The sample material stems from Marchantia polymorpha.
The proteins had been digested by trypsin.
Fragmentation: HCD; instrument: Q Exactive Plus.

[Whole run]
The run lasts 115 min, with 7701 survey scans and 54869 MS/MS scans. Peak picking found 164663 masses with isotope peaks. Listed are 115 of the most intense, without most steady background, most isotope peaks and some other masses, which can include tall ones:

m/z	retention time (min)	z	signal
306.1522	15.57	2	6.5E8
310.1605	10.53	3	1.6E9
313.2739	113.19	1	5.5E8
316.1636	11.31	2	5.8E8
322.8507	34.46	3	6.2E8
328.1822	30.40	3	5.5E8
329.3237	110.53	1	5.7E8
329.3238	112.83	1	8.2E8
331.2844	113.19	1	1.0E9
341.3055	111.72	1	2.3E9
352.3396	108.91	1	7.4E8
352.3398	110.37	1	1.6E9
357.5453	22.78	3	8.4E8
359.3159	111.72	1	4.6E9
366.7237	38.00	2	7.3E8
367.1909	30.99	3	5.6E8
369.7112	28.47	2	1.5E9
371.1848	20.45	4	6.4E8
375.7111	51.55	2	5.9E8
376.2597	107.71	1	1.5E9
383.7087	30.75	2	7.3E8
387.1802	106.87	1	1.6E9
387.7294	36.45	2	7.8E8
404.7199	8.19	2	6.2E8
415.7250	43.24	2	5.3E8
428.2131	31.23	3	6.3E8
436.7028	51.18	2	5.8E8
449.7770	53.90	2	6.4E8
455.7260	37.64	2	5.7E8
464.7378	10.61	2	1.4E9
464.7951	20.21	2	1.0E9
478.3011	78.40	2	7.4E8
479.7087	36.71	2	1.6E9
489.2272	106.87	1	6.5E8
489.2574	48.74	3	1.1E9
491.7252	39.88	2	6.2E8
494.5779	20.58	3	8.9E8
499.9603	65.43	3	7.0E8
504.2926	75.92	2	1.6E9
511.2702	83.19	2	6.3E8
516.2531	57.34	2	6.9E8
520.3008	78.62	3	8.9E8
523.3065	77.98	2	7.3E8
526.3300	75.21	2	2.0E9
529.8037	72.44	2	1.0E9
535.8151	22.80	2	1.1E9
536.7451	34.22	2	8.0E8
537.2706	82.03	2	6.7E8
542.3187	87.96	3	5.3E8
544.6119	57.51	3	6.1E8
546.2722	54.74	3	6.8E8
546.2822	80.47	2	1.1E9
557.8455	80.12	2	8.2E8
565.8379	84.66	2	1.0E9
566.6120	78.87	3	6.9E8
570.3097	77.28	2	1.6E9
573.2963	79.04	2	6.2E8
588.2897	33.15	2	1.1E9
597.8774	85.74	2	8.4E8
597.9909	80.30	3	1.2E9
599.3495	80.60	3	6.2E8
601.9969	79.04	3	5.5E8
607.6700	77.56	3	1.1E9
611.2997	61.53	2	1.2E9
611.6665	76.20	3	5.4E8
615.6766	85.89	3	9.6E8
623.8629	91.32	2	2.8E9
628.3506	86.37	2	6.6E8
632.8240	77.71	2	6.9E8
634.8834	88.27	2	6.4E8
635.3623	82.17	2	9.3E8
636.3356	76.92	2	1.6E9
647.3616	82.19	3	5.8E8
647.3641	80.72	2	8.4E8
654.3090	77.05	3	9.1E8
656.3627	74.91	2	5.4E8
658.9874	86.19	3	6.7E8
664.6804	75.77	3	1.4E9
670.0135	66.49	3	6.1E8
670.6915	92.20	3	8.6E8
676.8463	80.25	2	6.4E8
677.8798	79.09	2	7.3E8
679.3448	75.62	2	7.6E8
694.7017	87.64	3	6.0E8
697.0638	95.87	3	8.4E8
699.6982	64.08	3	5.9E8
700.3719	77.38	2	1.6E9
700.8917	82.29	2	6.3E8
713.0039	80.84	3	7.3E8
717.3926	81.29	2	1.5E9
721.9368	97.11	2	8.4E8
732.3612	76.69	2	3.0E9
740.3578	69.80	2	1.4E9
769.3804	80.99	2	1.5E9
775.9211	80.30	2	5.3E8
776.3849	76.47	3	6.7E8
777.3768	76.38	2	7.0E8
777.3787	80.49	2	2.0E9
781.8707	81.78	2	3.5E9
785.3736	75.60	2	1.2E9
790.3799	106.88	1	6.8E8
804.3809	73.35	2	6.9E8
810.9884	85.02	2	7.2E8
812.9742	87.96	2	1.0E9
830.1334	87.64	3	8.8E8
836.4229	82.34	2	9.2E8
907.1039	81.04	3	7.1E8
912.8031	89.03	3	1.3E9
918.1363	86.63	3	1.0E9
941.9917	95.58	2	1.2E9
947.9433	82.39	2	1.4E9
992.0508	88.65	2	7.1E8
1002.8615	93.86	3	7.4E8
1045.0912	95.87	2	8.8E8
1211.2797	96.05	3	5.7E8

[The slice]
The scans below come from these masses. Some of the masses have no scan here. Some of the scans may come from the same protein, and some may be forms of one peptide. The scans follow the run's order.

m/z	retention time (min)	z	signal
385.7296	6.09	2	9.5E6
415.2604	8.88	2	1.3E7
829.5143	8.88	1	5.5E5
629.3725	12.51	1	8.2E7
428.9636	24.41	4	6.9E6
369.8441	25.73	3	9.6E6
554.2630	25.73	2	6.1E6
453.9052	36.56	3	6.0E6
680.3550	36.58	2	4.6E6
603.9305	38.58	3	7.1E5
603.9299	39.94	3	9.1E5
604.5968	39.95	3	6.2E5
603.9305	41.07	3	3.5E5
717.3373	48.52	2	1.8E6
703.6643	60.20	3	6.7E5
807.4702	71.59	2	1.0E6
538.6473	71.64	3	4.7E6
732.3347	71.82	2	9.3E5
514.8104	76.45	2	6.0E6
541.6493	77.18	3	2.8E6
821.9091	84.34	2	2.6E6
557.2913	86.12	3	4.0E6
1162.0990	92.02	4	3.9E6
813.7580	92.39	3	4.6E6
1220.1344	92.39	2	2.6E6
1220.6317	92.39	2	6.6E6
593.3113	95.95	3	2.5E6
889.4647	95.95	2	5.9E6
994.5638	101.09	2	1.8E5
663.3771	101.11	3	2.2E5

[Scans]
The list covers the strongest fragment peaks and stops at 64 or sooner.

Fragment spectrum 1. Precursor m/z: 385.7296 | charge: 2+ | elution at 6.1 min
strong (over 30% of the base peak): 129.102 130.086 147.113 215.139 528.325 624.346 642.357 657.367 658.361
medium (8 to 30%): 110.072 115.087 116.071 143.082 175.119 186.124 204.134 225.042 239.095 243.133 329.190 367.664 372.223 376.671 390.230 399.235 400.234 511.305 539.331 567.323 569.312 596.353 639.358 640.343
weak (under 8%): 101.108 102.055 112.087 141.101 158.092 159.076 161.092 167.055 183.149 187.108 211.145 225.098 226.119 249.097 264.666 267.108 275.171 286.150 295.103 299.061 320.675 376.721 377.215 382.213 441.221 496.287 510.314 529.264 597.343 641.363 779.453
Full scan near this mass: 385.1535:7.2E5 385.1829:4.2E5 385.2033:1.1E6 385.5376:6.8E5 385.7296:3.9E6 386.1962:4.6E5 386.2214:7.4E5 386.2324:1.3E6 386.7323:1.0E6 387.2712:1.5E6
Peptide matches:
1. LERPAGK | 99%
Source protein: SHSP domain-containing protein (AXG93_1660s1430, A0A176VR50)
What each peak is:
129.102	y1-H2O
657.367	y6
624.346	b6
130.086	y1-NH3
147.113	y1
528.325	y5
215.139	a2
399.235	b3
640.343	y6-NH3
204.134	y2
567.323	b5
639.358	y6-H2O
539.331	a5
596.353	a6
186.124	y2-H2O
243.133	b2
372.223	y4
329.190	y6(2+)
264.666	y5(2+)
102.055	imm(E)
377.215	prec-NH3(2+)
112.087	imm(R-NH3)
187.108	y2-NH3
226.119	internal PAG
101.108	imm(K)
320.675	y6-NH3(2+)
376.721	prec-H2O(2+)
496.287	b4
286.150	internal ER
275.171	y3

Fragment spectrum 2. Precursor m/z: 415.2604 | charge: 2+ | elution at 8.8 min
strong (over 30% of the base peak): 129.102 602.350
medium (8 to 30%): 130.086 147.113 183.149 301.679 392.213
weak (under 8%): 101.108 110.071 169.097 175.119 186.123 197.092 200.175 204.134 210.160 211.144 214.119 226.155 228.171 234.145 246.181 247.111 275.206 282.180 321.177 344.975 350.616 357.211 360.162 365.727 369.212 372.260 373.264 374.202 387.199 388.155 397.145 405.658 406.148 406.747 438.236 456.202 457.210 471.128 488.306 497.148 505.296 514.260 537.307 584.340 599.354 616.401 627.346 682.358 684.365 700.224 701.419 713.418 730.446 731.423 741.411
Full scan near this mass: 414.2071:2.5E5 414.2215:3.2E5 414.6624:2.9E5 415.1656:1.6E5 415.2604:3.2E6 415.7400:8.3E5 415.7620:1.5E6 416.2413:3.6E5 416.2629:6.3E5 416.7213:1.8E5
Peptide matches:
1. KVPIASSK | 99%
Source protein: Cellulose synthase (AXG93_702s1210, A0A176W919)
What each peak is:
129.102	y1-H2O
602.350	y6
301.679	y6(2+)
147.113	y1
392.213	y4
130.086	y1-NH3
211.144	b2-NH3
228.171	b2
701.419	y7
584.340	y6-H2O
321.177	y3
505.296	y5
369.212	internal PIAS
406.747	prec-NH3(2+)
210.160	b2-H2O
101.108	a1
282.180	internal PIA
200.175	a2
234.145	y2
374.202	y4-H2O

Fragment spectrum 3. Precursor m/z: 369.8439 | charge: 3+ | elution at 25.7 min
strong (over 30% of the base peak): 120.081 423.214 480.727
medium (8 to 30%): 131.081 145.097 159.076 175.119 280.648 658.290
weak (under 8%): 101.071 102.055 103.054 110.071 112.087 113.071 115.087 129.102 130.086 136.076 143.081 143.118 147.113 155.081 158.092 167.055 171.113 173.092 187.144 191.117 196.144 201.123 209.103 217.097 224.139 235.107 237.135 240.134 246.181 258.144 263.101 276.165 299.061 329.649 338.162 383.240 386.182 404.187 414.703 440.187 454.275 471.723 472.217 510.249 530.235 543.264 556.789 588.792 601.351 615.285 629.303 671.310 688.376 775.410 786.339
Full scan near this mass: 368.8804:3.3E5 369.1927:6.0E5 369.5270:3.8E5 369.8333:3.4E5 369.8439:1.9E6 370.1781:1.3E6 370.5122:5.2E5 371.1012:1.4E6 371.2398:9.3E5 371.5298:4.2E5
Peptide matches:
1. FDGIDRNDR | 99%
Source protein: Cellulose synthase (AXG93_702s1210, A0A176W919)
What each peak is:
120.081	imm(F)
423.214	y7(2+)
480.727	y8(2+)
175.119	y1
280.648	y4(2+)
658.290	y5-NH3
143.118	internal GI-CO
235.107	a2
472.217	y8-NH3(2+)
471.723	y8-H2O(2+)
112.087	imm(R-NH3)
414.703	y7-NH3(2+)
263.101	b2
338.162	y5(2+)
158.092	y1-NH3
404.187	y3
171.113	internal GI
386.182	y3-H2O
543.264	y4-NH3
329.649	y5-NH3(2+)

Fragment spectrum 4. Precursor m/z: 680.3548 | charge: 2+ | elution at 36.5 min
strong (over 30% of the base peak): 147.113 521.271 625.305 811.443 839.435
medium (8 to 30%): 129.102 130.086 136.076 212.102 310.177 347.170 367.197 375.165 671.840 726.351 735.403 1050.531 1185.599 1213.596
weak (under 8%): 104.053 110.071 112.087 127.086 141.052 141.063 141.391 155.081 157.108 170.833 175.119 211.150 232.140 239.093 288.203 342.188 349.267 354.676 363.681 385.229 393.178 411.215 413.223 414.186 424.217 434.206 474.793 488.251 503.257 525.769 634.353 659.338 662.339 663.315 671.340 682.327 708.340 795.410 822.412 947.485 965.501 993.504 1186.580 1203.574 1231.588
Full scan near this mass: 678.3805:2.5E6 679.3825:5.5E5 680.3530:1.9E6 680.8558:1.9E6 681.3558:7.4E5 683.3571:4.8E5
Peptide matches:
1. RANAPDTLPGGYK | 99%
Source protein: Cytochrome P450 (AXG93_4762s1110, A0A176W2W5)
What each peak is:
521.271	y5
839.435	b8
811.443	a8
147.113	y1
625.305	b6
671.840	prec-NH3(2+)
129.102	y1-H2O
726.351	b7
136.076	imm(Y)
1050.531	b11
212.102	internal PGG
130.086	y1-NH3
735.403	y7
310.177	y2
1213.596	b12
367.197	y3
375.165	internal PGGY
1185.599	y12-H2O
424.217	y4
413.223	b4
993.504	b10
822.412	b8-NH3
155.081	internal PG
947.485	y9
634.353	y6
1186.580	y12-NH3
488.251	b10-H2O(2+)
708.340	b7-H2O
342.188	b3
112.087	imm(R-NH3)
354.676	b7-H2O(2+)
385.229	a4
525.769	b11(2+)
127.086	internal PG-CO
363.681	b7(2+)
411.215	b8-H2O(2+)

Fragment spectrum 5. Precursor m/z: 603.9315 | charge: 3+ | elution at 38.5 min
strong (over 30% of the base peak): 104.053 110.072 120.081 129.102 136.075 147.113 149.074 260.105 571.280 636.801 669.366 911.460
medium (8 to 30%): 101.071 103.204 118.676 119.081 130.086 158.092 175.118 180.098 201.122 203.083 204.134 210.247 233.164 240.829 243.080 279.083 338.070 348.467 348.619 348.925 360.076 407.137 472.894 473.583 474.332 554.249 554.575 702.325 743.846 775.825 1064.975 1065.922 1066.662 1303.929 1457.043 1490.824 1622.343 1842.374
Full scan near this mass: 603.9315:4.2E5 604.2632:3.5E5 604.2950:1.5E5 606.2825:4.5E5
Peptide matches:
1. MQM(ox)MMTEGGQHLSQGK | 95%
Source protein: Cellulose synthase (AXG93_702s1210, A0A176W919)
What each peak is:
129.102	y1-H2O
104.053	imm(M)
260.105	b2
110.072	imm(H)
571.280	y11(2+)
669.366	y6
636.801	y12(2+)
147.113	y1
911.460	y9
702.325	y13(2+)
243.080	b2-NH3
204.134	y2
101.071	imm(Q)
407.137	b3
130.086	y1-NH3

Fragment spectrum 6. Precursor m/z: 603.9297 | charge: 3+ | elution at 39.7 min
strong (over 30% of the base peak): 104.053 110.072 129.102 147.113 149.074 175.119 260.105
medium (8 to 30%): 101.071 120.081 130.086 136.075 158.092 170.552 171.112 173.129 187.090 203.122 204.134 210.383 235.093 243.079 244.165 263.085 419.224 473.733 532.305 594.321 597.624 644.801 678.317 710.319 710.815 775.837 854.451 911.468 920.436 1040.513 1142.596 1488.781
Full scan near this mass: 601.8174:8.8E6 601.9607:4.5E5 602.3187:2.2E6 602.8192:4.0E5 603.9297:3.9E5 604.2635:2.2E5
Same precursor as scan 5. A modification may sit on another residue here, which would move the fragments between the two sites. Shared peaks include that scan's b2, y1, y2 and y9.
Peptide matches:
1. MQMMM(ox)TEGGQHLSQGK | 95%
2. MQMM(ox)MTEGGQHLSQGK | 5%
The fragments leave the site open.
Source protein: Cellulose synthase (AXG93_702s1210, A0A176W919)
What each peak is for the first candidate:
129.102	y1-H2O
104.053	imm(M)
260.105	b2
147.113	y1
110.072	imm(H)
775.837	y14(2+)
911.468	y9
243.079	b2-NH3
204.134	y2
130.086	y1-NH3
419.224	y4
710.815	y13(2+)+i
710.319	y13(2+)
532.305	y5
644.801	y12(2+)
854.451	y8
101.071	imm(Q)
678.317	y13-CH4SO(2+)
1040.513	y10

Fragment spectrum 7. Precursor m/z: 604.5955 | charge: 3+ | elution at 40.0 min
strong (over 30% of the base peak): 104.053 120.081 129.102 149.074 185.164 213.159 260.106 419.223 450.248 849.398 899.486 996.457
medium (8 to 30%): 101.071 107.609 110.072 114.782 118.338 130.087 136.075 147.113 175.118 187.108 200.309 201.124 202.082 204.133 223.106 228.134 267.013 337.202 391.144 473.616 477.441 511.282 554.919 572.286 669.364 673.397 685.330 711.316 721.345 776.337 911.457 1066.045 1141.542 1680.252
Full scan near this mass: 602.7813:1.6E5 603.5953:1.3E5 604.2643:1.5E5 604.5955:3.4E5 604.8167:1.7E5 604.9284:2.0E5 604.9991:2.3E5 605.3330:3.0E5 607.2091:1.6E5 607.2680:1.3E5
Peptide matches:
1. MQMMM(ox)TEGGQHLSQGK isolated at M+2 | 65%
2. MQMM(ox)MTEGGQHLSQGK isolated at M+2 | 25%
3. none of these | 10%
The fragments leave the site open.
Source protein: Cellulose synthase (AXG93_702s1210, A0A176W919)
What each peak is for the first candidate:
104.053	imm(M)
260.106	b2
129.102	y1-H2O
419.223	y4
911.457	y9
110.072	imm(H)
204.133	y2
391.144	b3
1141.542	y11
147.113	y1
101.071	imm(Q)
187.108	y2-NH3
669.364	y6
130.087	y1-NH3

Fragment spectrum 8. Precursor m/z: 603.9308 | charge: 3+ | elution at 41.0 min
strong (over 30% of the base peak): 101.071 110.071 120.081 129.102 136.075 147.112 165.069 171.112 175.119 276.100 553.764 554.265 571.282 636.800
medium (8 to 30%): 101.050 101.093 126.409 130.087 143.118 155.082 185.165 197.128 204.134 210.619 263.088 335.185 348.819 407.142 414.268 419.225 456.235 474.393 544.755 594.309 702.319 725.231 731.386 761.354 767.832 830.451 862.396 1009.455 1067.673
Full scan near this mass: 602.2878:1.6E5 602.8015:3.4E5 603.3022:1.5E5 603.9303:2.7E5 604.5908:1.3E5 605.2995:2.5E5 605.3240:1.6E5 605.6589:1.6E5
Same precursor as scan 5, but 3 min later. A modification may sit on another residue here, which would move the fragments between the two sites. The peaks in common include scan 5's b3, y1, y2, y11(2+), y12(2+) and y13(2+).
Peptide matches:
1. M(ox)QMMMTEGGQHLSQGK | 95%
Source protein: Cellulose synthase (AXG93_702s1210, A0A176W919)
What each peak is:
129.102	y1-H2O
101.071	imm(Q)
110.071	imm(H)
147.112	y1
571.282	y11(2+)
276.100	b2
636.800	y12(2+)
419.225	y4
702.319	y13(2+)
130.087	y1-NH3
335.185	y6(2+)
456.235	y9(2+)
407.142	b3
767.832	y14(2+)
204.134	y2

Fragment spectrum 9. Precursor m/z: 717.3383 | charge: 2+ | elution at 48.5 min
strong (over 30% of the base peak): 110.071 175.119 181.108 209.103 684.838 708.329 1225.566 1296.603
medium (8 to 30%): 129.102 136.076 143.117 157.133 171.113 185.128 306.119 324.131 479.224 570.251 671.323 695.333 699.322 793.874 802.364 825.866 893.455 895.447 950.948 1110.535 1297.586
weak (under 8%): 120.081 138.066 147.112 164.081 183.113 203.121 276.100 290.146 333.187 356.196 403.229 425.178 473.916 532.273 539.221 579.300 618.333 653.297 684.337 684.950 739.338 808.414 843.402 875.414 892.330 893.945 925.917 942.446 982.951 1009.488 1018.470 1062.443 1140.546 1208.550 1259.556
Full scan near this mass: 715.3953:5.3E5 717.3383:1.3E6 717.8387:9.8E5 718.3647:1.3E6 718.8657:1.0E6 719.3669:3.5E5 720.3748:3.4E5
Peptide matches:
1. HADTNSLYELDR | 99%
Source protein: Protein KTI12 homolog (MARPO_0008s0061, A0A2R6XMD6)
What each peak is:
110.071	imm(H)
209.103	b2
1225.566	y10
1296.603	y11
175.119	y1
708.329	prec-H2O(2+)
181.108	a2
1110.535	y9
306.119	b3-H2O
895.447	y7
136.076	imm(Y)
324.131	b3
695.333	y5
1009.488	y8
532.273	y4
808.414	y6
539.221	b5
403.229	y3
290.146	y2
1259.556	b11
1208.550	y10-NH3
425.178	b4
739.338	b7

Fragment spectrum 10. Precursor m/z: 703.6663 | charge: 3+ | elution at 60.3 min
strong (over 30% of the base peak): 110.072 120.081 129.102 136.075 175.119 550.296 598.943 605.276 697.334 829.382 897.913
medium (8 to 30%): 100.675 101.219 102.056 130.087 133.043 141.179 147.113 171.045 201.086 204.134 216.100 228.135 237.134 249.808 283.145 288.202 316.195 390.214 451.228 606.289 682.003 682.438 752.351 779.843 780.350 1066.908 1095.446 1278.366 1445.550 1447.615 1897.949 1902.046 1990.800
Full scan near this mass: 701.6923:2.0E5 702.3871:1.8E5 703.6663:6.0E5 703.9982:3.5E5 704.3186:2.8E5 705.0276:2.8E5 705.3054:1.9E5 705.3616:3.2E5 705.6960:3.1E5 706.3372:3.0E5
Peptide matches:
1. EAIHVISC(cam)GYEDKSEWGK isolated at M+1 | 90%
Source protein: Cellulose synthase (AXG93_702s1210, A0A176W919)
What each peak is:
136.075	imm(Y)
129.102	y1-H2O
110.072	imm(H)
697.334	prec-H2O(3+)
598.943	y15(3+)
829.382	y14(2+)
897.913	y15(2+)
550.296	b5
147.113	y1
204.134	y2
390.214	y3
780.350	y13(2+)+i
606.289	y5
779.843	y13(2+)
133.043	imm(C(cam))
451.228	b4
237.134	internal HV
130.087	y1-NH3
102.056	a1
201.086	b2

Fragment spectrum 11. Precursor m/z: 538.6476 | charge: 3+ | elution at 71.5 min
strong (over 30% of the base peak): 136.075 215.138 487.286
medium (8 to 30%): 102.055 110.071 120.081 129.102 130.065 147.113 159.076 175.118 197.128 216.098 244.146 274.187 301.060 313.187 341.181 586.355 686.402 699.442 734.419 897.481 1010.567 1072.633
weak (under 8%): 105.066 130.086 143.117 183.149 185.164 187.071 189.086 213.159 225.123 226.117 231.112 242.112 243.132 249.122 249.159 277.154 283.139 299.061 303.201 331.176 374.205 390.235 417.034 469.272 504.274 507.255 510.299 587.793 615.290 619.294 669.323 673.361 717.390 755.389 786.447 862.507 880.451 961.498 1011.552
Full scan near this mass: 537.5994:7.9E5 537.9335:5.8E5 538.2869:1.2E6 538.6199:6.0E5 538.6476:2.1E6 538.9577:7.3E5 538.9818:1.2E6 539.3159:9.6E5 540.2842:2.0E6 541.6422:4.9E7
Peptide matches:
1. ELGNKPLYLVPSGVK | 99%
Source protein: Metallo-beta-lactamase domain-containing protein (AXG93_223s1030, A0A176W5F7)
What each peak is:
487.286	y5
136.075	imm(Y)
215.138	a2
129.102	y1-H2O
586.355	y6
699.442	y7
734.419	b14(2+)
897.481	b8-H2O
244.146	y5(2+)
341.181	internal VPSG
1072.633	y10
197.128	internal VP
102.055	a1
147.113	y1
1010.567	b9-H2O
686.402	y13(2+)
242.112	internal PSG
390.235	y4
130.086	y1-NH3
225.123	b2-H2O
243.132	b2
185.164	internal LV-CO
862.507	y8
374.205	internal PLY
303.201	y3
469.272	y5-H2O
1011.552	b9-NH3
277.154	internal LY
213.159	internal LV
249.159	internal LY-CO

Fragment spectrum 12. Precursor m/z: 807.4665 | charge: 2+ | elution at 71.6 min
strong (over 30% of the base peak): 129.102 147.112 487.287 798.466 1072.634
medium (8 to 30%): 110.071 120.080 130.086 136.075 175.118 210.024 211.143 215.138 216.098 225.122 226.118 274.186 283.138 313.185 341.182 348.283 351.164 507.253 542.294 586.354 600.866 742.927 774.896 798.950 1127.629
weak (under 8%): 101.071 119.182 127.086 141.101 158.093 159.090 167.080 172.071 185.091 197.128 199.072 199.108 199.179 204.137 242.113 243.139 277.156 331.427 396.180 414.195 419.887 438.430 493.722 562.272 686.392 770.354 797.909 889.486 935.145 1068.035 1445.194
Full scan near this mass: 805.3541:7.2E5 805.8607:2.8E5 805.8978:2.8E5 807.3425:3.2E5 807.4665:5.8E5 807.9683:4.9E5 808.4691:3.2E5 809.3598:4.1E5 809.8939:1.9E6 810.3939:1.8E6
The same neutral mass as scan 11, at another charge and at about the same time. Shared peaks include that scan's y1, y5, y6, y10 and y13(2+).
Peptide matches:
1. ELGNKPLYLVPSGVK | 90%
Source protein: Metallo-beta-lactamase domain-containing protein (AXG93_223s1030, A0A176W5F7)
What each peak is:
1072.634	y10
487.287	y5
129.102	y1-H2O
798.466	prec-H2O(2+)
147.112	y1
136.075	imm(Y)
798.950	prec-NH3(2+)
586.354	y6
1127.629	b10
215.138	a2
600.866	y11(2+)
341.182	internal VPSG
130.086	y1-NH3
225.122	b2-H2O
742.927	y14(2+)
211.143	internal PL
542.294	b5
185.091	internal PS
197.128	internal VP
686.392	y13(2+)
167.080	internal PS-H2O
414.195	b4
172.071	internal GN
396.180	b4-H2O
242.113	internal PSG

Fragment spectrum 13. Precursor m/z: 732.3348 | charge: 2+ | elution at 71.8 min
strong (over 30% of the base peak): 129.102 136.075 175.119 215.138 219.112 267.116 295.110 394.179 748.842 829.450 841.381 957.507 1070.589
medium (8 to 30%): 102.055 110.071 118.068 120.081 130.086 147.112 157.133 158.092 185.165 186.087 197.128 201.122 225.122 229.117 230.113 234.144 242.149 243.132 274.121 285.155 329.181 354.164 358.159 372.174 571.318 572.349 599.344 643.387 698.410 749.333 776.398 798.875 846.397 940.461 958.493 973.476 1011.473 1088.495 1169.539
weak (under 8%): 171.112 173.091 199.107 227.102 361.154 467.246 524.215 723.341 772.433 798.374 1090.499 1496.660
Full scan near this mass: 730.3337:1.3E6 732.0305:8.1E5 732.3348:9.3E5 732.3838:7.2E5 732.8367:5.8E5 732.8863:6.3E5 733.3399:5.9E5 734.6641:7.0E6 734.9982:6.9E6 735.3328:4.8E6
Peptide matches:
1. YMSAAVPGSFYDR | 90%
Source protein: Uncharacterized protein (AXG93_1219s1050, A0A176VKA9)
What each peak is:
841.381	y7
295.110	b2
267.116	a2
175.119	y1
136.075	imm(Y)
940.461	y8
242.149	internal AAV
158.092	y1-NH3
230.113	internal SAA
120.081	imm(F)
329.181	internal SAAV
524.215	b5
361.154	internal MSAA
Probable co-eluting peptide: YMVIQGEAGQVIR, charge 2, m/z 732.39; its peaks: b3 394.179, y5 572.349, y6 643.387, y7 772.433, y8 829.450, y9 957.507, y10 1070.589

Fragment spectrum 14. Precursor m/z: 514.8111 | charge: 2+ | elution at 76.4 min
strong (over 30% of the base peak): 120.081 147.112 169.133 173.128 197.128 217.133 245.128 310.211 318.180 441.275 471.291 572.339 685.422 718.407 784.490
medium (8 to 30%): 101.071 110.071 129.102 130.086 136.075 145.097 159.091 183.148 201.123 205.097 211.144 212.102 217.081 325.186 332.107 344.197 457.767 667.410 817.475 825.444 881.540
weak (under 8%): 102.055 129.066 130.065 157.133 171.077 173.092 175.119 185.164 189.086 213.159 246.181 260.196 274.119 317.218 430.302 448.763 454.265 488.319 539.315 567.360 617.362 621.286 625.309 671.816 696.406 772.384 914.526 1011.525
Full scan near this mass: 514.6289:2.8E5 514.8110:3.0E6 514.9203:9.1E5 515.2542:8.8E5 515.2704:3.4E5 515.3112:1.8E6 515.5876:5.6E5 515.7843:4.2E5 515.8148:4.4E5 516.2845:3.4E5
Peptide matches:
1. FPVLTPNLK | 99%
Source protein: hydroxymethylglutaryl-CoA lyase (AXG93_2587s1620, A0A176WQR0)
What each peak is:
169.133	internal PV-CO
197.128	internal PV
441.275	y8(2+)
685.422	y6
120.081	imm(F)
471.291	y4
784.490	y7
217.133	a2
572.339	y5
245.128	b2
147.112	y1
310.211	internal PVL
129.102	y1-H2O
130.086	y1-NH3
881.540	y8
344.197	b3
667.410	y6-H2O
212.102	internal PN
325.186	internal PNL
185.164	internal VL-CO
213.159	internal VL
260.196	y2
454.265	y4-NH3

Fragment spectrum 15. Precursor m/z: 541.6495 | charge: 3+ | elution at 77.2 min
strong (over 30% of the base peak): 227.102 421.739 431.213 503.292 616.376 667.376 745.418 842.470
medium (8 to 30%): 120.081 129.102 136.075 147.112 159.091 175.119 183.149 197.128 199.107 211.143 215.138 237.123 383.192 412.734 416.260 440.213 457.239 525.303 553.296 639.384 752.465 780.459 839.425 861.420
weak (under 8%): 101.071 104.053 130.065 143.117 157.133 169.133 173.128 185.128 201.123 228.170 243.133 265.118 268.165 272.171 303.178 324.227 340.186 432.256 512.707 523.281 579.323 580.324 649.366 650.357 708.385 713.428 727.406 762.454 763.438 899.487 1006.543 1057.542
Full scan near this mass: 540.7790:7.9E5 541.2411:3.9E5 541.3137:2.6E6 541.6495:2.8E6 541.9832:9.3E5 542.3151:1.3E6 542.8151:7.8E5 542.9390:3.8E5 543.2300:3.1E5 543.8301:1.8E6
Peptide matches:
1. KVPIGDGIPEISLQR isolated at M+1 | 99%
Source protein: Protein KTI12 homolog (MARPO_0008s0061, A0A2R6XMD6)
What each peak is:
421.739	y7(2+)
842.470	y7
616.376	y5
227.102	internal PE
503.292	y4
667.376	b7
745.418	y6
553.296	internal PIGDGI
211.143	b2-NH3
199.107	internal PE-CO
780.459	b8
440.213	internal PIGDG
215.138	internal EI-CO
383.192	internal PIGD
752.465	a8
175.119	y1
639.384	a7
416.260	y3
197.128	internal VP
412.734	y7-H2O(2+)
340.186	internal IPE
243.133	internal EI
173.128	internal IS-CO
762.454	b8-H2O
303.178	y2
228.170	b2
763.438	b8-NH3
169.133	internal VP-CO
201.123	internal IS
101.071	imm(Q)
268.165	internal PIG
727.406	y6-H2O

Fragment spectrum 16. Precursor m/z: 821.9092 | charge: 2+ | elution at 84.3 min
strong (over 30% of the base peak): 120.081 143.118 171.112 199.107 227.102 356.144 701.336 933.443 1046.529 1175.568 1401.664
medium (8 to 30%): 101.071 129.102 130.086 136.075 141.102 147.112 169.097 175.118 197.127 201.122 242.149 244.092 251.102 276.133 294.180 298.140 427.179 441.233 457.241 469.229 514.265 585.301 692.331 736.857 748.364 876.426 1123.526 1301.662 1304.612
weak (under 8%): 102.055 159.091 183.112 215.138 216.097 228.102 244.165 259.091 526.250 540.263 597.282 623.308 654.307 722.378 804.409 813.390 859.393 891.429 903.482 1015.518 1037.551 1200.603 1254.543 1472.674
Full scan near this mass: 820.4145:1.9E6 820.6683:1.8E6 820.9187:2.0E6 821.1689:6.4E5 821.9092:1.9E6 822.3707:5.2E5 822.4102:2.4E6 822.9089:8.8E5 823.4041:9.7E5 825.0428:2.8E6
Peptide matches:
1. GIAPEEIGQYAGYFK | 99%
Source protein: Carboxypeptidase (AXG93_1040s1480, A0A176VF02)
What each peak is:
701.336	y12(2+)
933.443	y8
171.112	b2
356.144	internal PEE
227.102	internal PE
143.118	a2
1401.664	y12
1046.529	y9
1175.568	y10
199.107	internal PE-CO
120.081	imm(F)
129.102	y1-H2O
748.364	y6
1304.612	y11
294.180	y2
147.112	y1
514.265	y4
136.075	imm(Y)
469.229	internal PEEI
585.301	y5
242.149	b3
736.857	y13(2+)
427.179	internal APEE
692.331	y12-H2O(2+)
876.426	y7
298.140	internal APE
130.086	y1-NH3
141.102	internal AP-CO
169.097	internal AP
457.241	y3
101.071	imm(Q)
259.091	internal EE
654.307	internal PEEIGQ
813.390	prec-NH3(2+)
102.055	imm(E)
597.282	b6
526.250	internal PEEIG
859.393	y7-NH3

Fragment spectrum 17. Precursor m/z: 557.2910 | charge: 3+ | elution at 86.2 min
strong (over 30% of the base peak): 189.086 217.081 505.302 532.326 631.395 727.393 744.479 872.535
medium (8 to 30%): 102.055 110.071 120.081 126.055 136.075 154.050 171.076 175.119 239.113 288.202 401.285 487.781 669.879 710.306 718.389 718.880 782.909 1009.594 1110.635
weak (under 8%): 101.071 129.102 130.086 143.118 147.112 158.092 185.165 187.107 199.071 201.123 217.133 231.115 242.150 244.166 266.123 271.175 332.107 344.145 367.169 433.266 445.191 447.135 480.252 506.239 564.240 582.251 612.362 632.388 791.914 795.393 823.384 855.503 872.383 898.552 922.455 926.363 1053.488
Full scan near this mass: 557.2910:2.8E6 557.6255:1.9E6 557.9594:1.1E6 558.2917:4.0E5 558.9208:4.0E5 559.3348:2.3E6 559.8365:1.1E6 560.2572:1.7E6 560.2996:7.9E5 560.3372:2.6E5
Peptide matches:
1. SEDDLTHQLVMIIR | 99%
Source protein: DNA-directed RNA polymerase subunit (AXG93_3833s1200, A0A176VLP6)
What each peak is:
189.086	a2
727.393	y12(2+)
217.081	b2
872.535	y7
532.326	y4
744.479	y6
631.395	y5
505.302	y8(2+)
110.071	imm(H)
175.119	y1
1009.594	y8
669.879	y11(2+)
401.285	y3
102.055	imm(E)
718.880	y12-NH3(2+)
239.113	internal TH
1110.635	y9
718.389	y12-H2O(2+)
782.909	y13-H2O(2+)
288.202	y2
612.362	y10(2+)
344.145	internal DDL
791.914	y13(2+)
480.252	internal LTHQ
855.503	y7-NH3
199.071	b2-H2O
101.071	imm(Q)
332.107	b3
266.123	internal HQ
445.191	internal DDLT
367.169	internal THQ
271.175	y2-NH3
447.135	b4
158.092	y1-NH3
242.150	internal QL
231.115	internal VM

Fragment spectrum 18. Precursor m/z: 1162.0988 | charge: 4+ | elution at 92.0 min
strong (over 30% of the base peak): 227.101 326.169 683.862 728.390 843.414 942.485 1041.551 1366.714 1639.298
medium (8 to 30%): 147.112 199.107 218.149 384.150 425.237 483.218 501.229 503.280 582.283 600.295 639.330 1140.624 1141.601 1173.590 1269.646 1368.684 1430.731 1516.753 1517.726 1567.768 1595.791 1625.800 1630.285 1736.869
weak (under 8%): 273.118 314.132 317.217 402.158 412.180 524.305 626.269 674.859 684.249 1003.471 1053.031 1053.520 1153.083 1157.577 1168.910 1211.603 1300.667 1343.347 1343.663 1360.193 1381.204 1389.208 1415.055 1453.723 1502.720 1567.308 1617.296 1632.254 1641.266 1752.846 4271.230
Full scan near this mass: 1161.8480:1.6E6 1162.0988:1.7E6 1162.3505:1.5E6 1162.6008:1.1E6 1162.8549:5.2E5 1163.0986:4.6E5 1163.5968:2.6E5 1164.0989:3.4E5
Peptide matches: unidentified

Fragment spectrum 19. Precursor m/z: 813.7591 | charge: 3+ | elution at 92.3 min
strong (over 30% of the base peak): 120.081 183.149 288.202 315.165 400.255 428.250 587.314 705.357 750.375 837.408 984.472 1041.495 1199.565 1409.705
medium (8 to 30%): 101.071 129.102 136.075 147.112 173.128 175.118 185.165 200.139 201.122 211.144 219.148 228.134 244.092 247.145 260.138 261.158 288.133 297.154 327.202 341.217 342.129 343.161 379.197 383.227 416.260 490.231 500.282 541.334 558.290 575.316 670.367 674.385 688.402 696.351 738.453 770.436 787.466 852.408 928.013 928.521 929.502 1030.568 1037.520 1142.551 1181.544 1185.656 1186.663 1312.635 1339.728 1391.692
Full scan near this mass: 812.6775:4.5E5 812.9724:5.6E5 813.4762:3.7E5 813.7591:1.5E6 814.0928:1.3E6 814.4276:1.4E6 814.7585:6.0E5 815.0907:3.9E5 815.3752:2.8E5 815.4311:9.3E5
Peptide matches:
1. ISNIIFVDQPIGTGFSYSPDIR | 99%
Source protein: Carboxypeptidase (AXG93_1040s1480, A0A176VF02)
What each peak is:
288.202	y2
1199.565	y11
837.408	y7
428.250	b4
315.165	b3
120.081	imm(F)
750.375	y6
1041.495	y9
400.255	a4
587.314	y5
705.357	y13(2+)
183.149	internal PI-CO
984.472	y8
1409.705	y13
500.282	y4
200.139	internal NI-CO
175.118	y1
244.092	internal DQ
136.075	imm(Y)
541.334	b5
1142.551	y10
1391.692	y13-H2O
101.071	imm(Q)
201.122	b2
297.154	b3-H2O
490.231	internal FVDQ
211.144	internal PI
696.351	y13-H2O(2+)
247.145	internal FV
688.402	b6
1312.635	y12
1181.544	y11-H2O
228.134	internal NI
261.158	internal IF
173.128	a2
341.217	internal NII
343.161	internal VDQ
219.148	internal FV-CO
770.436	b7-NH3
787.466	b7

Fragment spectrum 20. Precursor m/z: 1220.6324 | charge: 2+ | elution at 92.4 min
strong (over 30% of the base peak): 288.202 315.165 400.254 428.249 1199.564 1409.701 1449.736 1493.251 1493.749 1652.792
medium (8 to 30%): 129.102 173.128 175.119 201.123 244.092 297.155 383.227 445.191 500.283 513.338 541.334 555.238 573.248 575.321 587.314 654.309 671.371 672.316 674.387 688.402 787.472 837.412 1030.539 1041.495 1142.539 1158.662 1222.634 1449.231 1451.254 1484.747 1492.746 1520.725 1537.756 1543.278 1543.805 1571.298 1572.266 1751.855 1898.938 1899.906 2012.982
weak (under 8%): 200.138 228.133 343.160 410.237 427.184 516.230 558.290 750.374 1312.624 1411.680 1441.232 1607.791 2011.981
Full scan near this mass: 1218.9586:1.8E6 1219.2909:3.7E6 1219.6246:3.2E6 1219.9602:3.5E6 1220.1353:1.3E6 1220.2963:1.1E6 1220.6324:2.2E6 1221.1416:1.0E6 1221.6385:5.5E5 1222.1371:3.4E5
Peptide matches:
1. ISNIIFVDQPIGTGFSYSPDIR isolated at M+1 | 99%
Source protein: Carboxypeptidase (AXG93_1040s1480, A0A176VF02)
What each peak is:
1409.701	y13
428.249	b4
315.165	b3
288.202	y2
1652.792	y15
1199.564	y11
400.254	a4
1898.938	y17
173.128	a2
500.283	y4
1751.855	y16
1537.756	y14
201.123	b2
1041.495	y9
541.334	b5
587.314	y5
837.412	y7
175.119	y1
787.472	b7
688.402	b6
297.155	b3-H2O
1520.725	y14-NH3
2012.982	y18+i
1030.539	b9
244.092	internal DQ
671.371	b6-NH3
513.338	a5
1142.539	y10
410.237	b4-H2O
750.374	y6
228.133	internal NI
200.138	internal NI-CO
343.160	internal VDQ
2011.981	y18

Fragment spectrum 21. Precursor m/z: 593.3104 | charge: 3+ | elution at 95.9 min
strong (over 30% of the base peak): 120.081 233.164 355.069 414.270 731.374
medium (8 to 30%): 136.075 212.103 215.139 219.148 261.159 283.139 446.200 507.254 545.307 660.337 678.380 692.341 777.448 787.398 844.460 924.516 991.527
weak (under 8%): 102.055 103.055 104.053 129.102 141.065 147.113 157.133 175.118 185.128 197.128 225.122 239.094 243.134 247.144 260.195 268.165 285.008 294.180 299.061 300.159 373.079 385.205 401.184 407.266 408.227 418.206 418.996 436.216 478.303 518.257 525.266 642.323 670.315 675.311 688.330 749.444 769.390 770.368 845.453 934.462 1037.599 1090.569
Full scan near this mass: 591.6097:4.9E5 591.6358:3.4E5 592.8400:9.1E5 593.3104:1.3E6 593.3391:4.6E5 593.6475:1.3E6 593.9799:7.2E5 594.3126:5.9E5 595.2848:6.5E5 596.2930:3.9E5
Peptide matches:
1. ELPNAYVFIADMPGLK | 99%
Source protein: SHSP domain-containing protein (AXG93_1660s1430, A0A176VR50)
What each peak is:
120.081	imm(F)
731.374	y7
414.270	y4
215.139	a2
660.337	y6
283.139	internal PNA
991.527	y9
545.307	y5
507.254	b5-H2O
844.460	y8
136.075	imm(Y)
446.200	internal PNAY
212.103	internal PN
219.148	internal VF-CO
692.341	internal PNAYVF
787.398	b7
688.330	b6
268.165	internal PGL
934.462	b8
670.315	b6-H2O
525.266	b5
243.134	b2
147.113	y1
260.195	y2
157.133	internal IA-CO
129.102	y1-H2O
436.216	b4-H2O
104.053	imm(M)
185.128	internal IA
102.055	a1
225.122	b2-H2O
247.144	internal VF
769.390	b7-H2O
642.323	y6-H2O
770.368	b7-NH3
Probable co-eluting peptide: FLFVAEAIFK, charge 2, m/z 592.84; its peaks: b2 261.159, y2 294.180, y3 407.266, b3 408.227, y4 478.303, y6 678.380, y7 777.448, y8 924.516, y9 1037.599

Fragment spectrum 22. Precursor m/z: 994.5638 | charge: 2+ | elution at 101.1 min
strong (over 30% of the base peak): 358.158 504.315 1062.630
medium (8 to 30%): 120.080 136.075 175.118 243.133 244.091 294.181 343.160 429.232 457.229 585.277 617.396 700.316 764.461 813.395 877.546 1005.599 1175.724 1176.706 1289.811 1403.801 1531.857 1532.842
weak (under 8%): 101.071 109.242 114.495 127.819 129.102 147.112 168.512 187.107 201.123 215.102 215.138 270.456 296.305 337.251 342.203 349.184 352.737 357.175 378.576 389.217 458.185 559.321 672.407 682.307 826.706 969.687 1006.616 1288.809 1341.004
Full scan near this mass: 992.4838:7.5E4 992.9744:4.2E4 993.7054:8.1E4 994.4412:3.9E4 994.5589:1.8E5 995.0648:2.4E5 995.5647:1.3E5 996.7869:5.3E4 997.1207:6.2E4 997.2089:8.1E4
Peptide matches:
1. LEDVQDLLGGALFLPLFK | 99%
Source protein: Cytochrome P450 (AXG93_4762s1110, A0A176W2W5)
What each peak is:
504.315	y4
1062.630	y10
358.158	b3
1175.724	y11
294.181	y2
1005.599	y9
429.232	a4
617.396	y5
764.461	y6
1403.801	y13
243.133	b2
120.080	imm(F)
877.546	y7
700.316	b6
585.277	b5
457.229	b4
244.091	internal QD
813.395	b7
343.160	internal DVQ
1531.857	y14
1289.811	y12+i
389.217	internal GALF
1288.809	y12
458.185	internal DVQD
129.102	y1-H2O
215.138	a2
147.112	y1
187.107	internal DV-CO
342.203	internal DLL
357.175	internal QDL
215.102	internal DV
101.071	imm(Q)
682.307	b6-H2O

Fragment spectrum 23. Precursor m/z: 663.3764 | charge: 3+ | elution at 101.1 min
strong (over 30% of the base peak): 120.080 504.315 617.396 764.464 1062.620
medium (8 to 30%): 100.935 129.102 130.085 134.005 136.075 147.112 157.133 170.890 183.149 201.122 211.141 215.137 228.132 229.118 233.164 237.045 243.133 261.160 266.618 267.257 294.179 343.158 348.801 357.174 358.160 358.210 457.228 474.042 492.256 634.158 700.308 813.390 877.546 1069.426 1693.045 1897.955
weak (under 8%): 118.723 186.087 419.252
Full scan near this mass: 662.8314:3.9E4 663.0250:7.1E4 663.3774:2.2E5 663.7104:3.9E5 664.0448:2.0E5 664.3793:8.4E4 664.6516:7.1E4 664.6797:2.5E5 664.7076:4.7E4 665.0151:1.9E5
Same neutral mass as scan 22, in a different charge state and at about the same time. The peaks in common include that scan's b7, y1, y2, y4, y5, y6, y7 and y10.
Peptide matches:
1. LEDVQDLLGGALFLPLFK | 99%
Source protein: Cytochrome P450 (AXG93_4762s1110, A0A176W2W5)
What each peak is:
504.315	y4
764.464	y6
120.080	imm(F)
1062.620	y10
617.396	y5
877.546	y7
700.308	b6
813.390	b7
201.122	internal DL-CO
294.179	y2
129.102	y1-H2O
243.133	b2
358.210	internal FLP
211.141	internal LP
229.118	internal DL
233.164	internal LF-CO
147.112	y1
357.174	internal QDL
183.149	internal LP-CO
358.160	b3
343.158	internal DVQ
261.160	internal LF
457.228	b4
215.137	a2
130.085	y1-NH3
228.132	internal VQ
186.087	internal GGA

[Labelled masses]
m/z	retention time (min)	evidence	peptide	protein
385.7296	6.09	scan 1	LERPAGK	SHSP domain-containing protein (A0A176VR50)
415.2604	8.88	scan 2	KVPIASSK	Cellulose synthase (A0A176W919)
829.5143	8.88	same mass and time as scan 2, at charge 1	KVPIASSK	Cellulose synthase (A0A176W919)
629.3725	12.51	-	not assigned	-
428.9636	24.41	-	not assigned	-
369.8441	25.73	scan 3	FDGIDRNDR	Cellulose synthase (A0A176W919)
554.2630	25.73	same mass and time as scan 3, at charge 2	FDGIDRNDR	Cellulose synthase (A0A176W919)
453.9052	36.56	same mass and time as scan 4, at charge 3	RANAPDTLPGGYK	Cytochrome P450 (A0A176W2W5)
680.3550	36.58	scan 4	RANAPDTLPGGYK	Cytochrome P450 (A0A176W2W5)
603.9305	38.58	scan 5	MQM(ox)MMTEGGQHLSQGK	Cellulose synthase (A0A176W919)
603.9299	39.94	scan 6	MQMMM(ox)TEGGQHLSQGK (site uncertain)	Cellulose synthase (A0A176W919)
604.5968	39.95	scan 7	MQMMM(ox)TEGGQHLSQGK isolated at M+2 (site uncertain)	Cellulose synthase (A0A176W919)
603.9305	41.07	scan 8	M(ox)QMMMTEGGQHLSQGK	Cellulose synthase (A0A176W919)
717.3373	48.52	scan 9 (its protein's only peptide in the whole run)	HADTNSLYELDR	Protein KTI12 homolog (A0A2R6XMD6) (rests on one peptide)
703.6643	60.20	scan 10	EAIHVISC(cam)GYEDKSEWGK isolated at M+1	Cellulose synthase (A0A176W919)
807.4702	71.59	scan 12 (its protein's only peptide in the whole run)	ELGNKPLYLVPSGVK	Metallo-beta-lactamase domain-containing protein (A0A176W5F7) (rests on one peptide)
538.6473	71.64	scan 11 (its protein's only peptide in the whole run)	ELGNKPLYLVPSGVK	Metallo-beta-lactamase domain-containing protein (A0A176W5F7) (rests on one peptide)
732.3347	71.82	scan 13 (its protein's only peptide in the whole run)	YMSAAVPGSFYDR	Uncharacterized protein (A0A176VKA9) (rests on one peptide)
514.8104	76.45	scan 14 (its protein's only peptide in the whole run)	FPVLTPNLK	hydroxymethylglutaryl-CoA lyase (A0A176WQR0) (rests on one peptide)
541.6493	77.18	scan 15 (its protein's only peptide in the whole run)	KVPIGDGIPEISLQR isolated at M+1	Protein KTI12 homolog (A0A2R6XMD6) (rests on one peptide)
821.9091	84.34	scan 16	GIAPEEIGQYAGYFK	Carboxypeptidase (A0A176VF02)
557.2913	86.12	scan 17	SEDDLTHQLVMIIR	DNA-directed RNA polymerase subunit (A0A176VLP6)
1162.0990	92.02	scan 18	not assigned	-
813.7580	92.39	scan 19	ISNIIFVDQPIGTGFSYSPDIR	Carboxypeptidase (A0A176VF02)
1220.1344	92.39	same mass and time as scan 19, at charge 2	ISNIIFVDQPIGTGFSYSPDIR	Carboxypeptidase (A0A176VF02)
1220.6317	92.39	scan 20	ISNIIFVDQPIGTGFSYSPDIR isolated at M+1	Carboxypeptidase (A0A176VF02)
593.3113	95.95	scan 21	ELPNAYVFIADMPGLK	SHSP domain-containing protein (A0A176VR50)
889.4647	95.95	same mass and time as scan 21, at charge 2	ELPNAYVFIADMPGLK	SHSP domain-containing protein (A0A176VR50)
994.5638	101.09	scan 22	LEDVQDLLGGALFLPLFK	Cytochrome P450 (A0A176W2W5)
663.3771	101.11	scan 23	LEDVQDLLGGALFLPLFK	Cytochrome P450 (A0A176W2W5)

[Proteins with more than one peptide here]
- Scans 1 and 21: 2 peptides of SHSP domain-containing protein (AXG93_1660s1430, A0A176VR50). These scans cover residues 50-65 and 100-106 of its 154 residues.
- Scans 2, 3, 5, 6, 7, 8 and 10: 4 peptides of Cellulose synthase (AXG93_702s1210, A0A176W919). These scans cover residues 244-259, 286-293, 620-628 and 780-797 of its 1108 residues.
- Scans 4, 22 and 23: 2 peptides of Cytochrome P450 (AXG93_4762s1110, A0A176W2W5). These scans cover residues 127-144 and 459-471 of its 576 residues.
- Scans 9 and 15: 2 peptides of Protein KTI12 homolog (MARPO_0008s0061, A0A2R6XMD6). These scans cover residues 203-214 and 237-251 of its 301 residues.
- Scans 16, 19 and 20: 2 peptides of Carboxypeptidase (AXG93_1040s1480, A0A176VF02). These scans cover residues 91-105 and 171-192 of its 560 residues.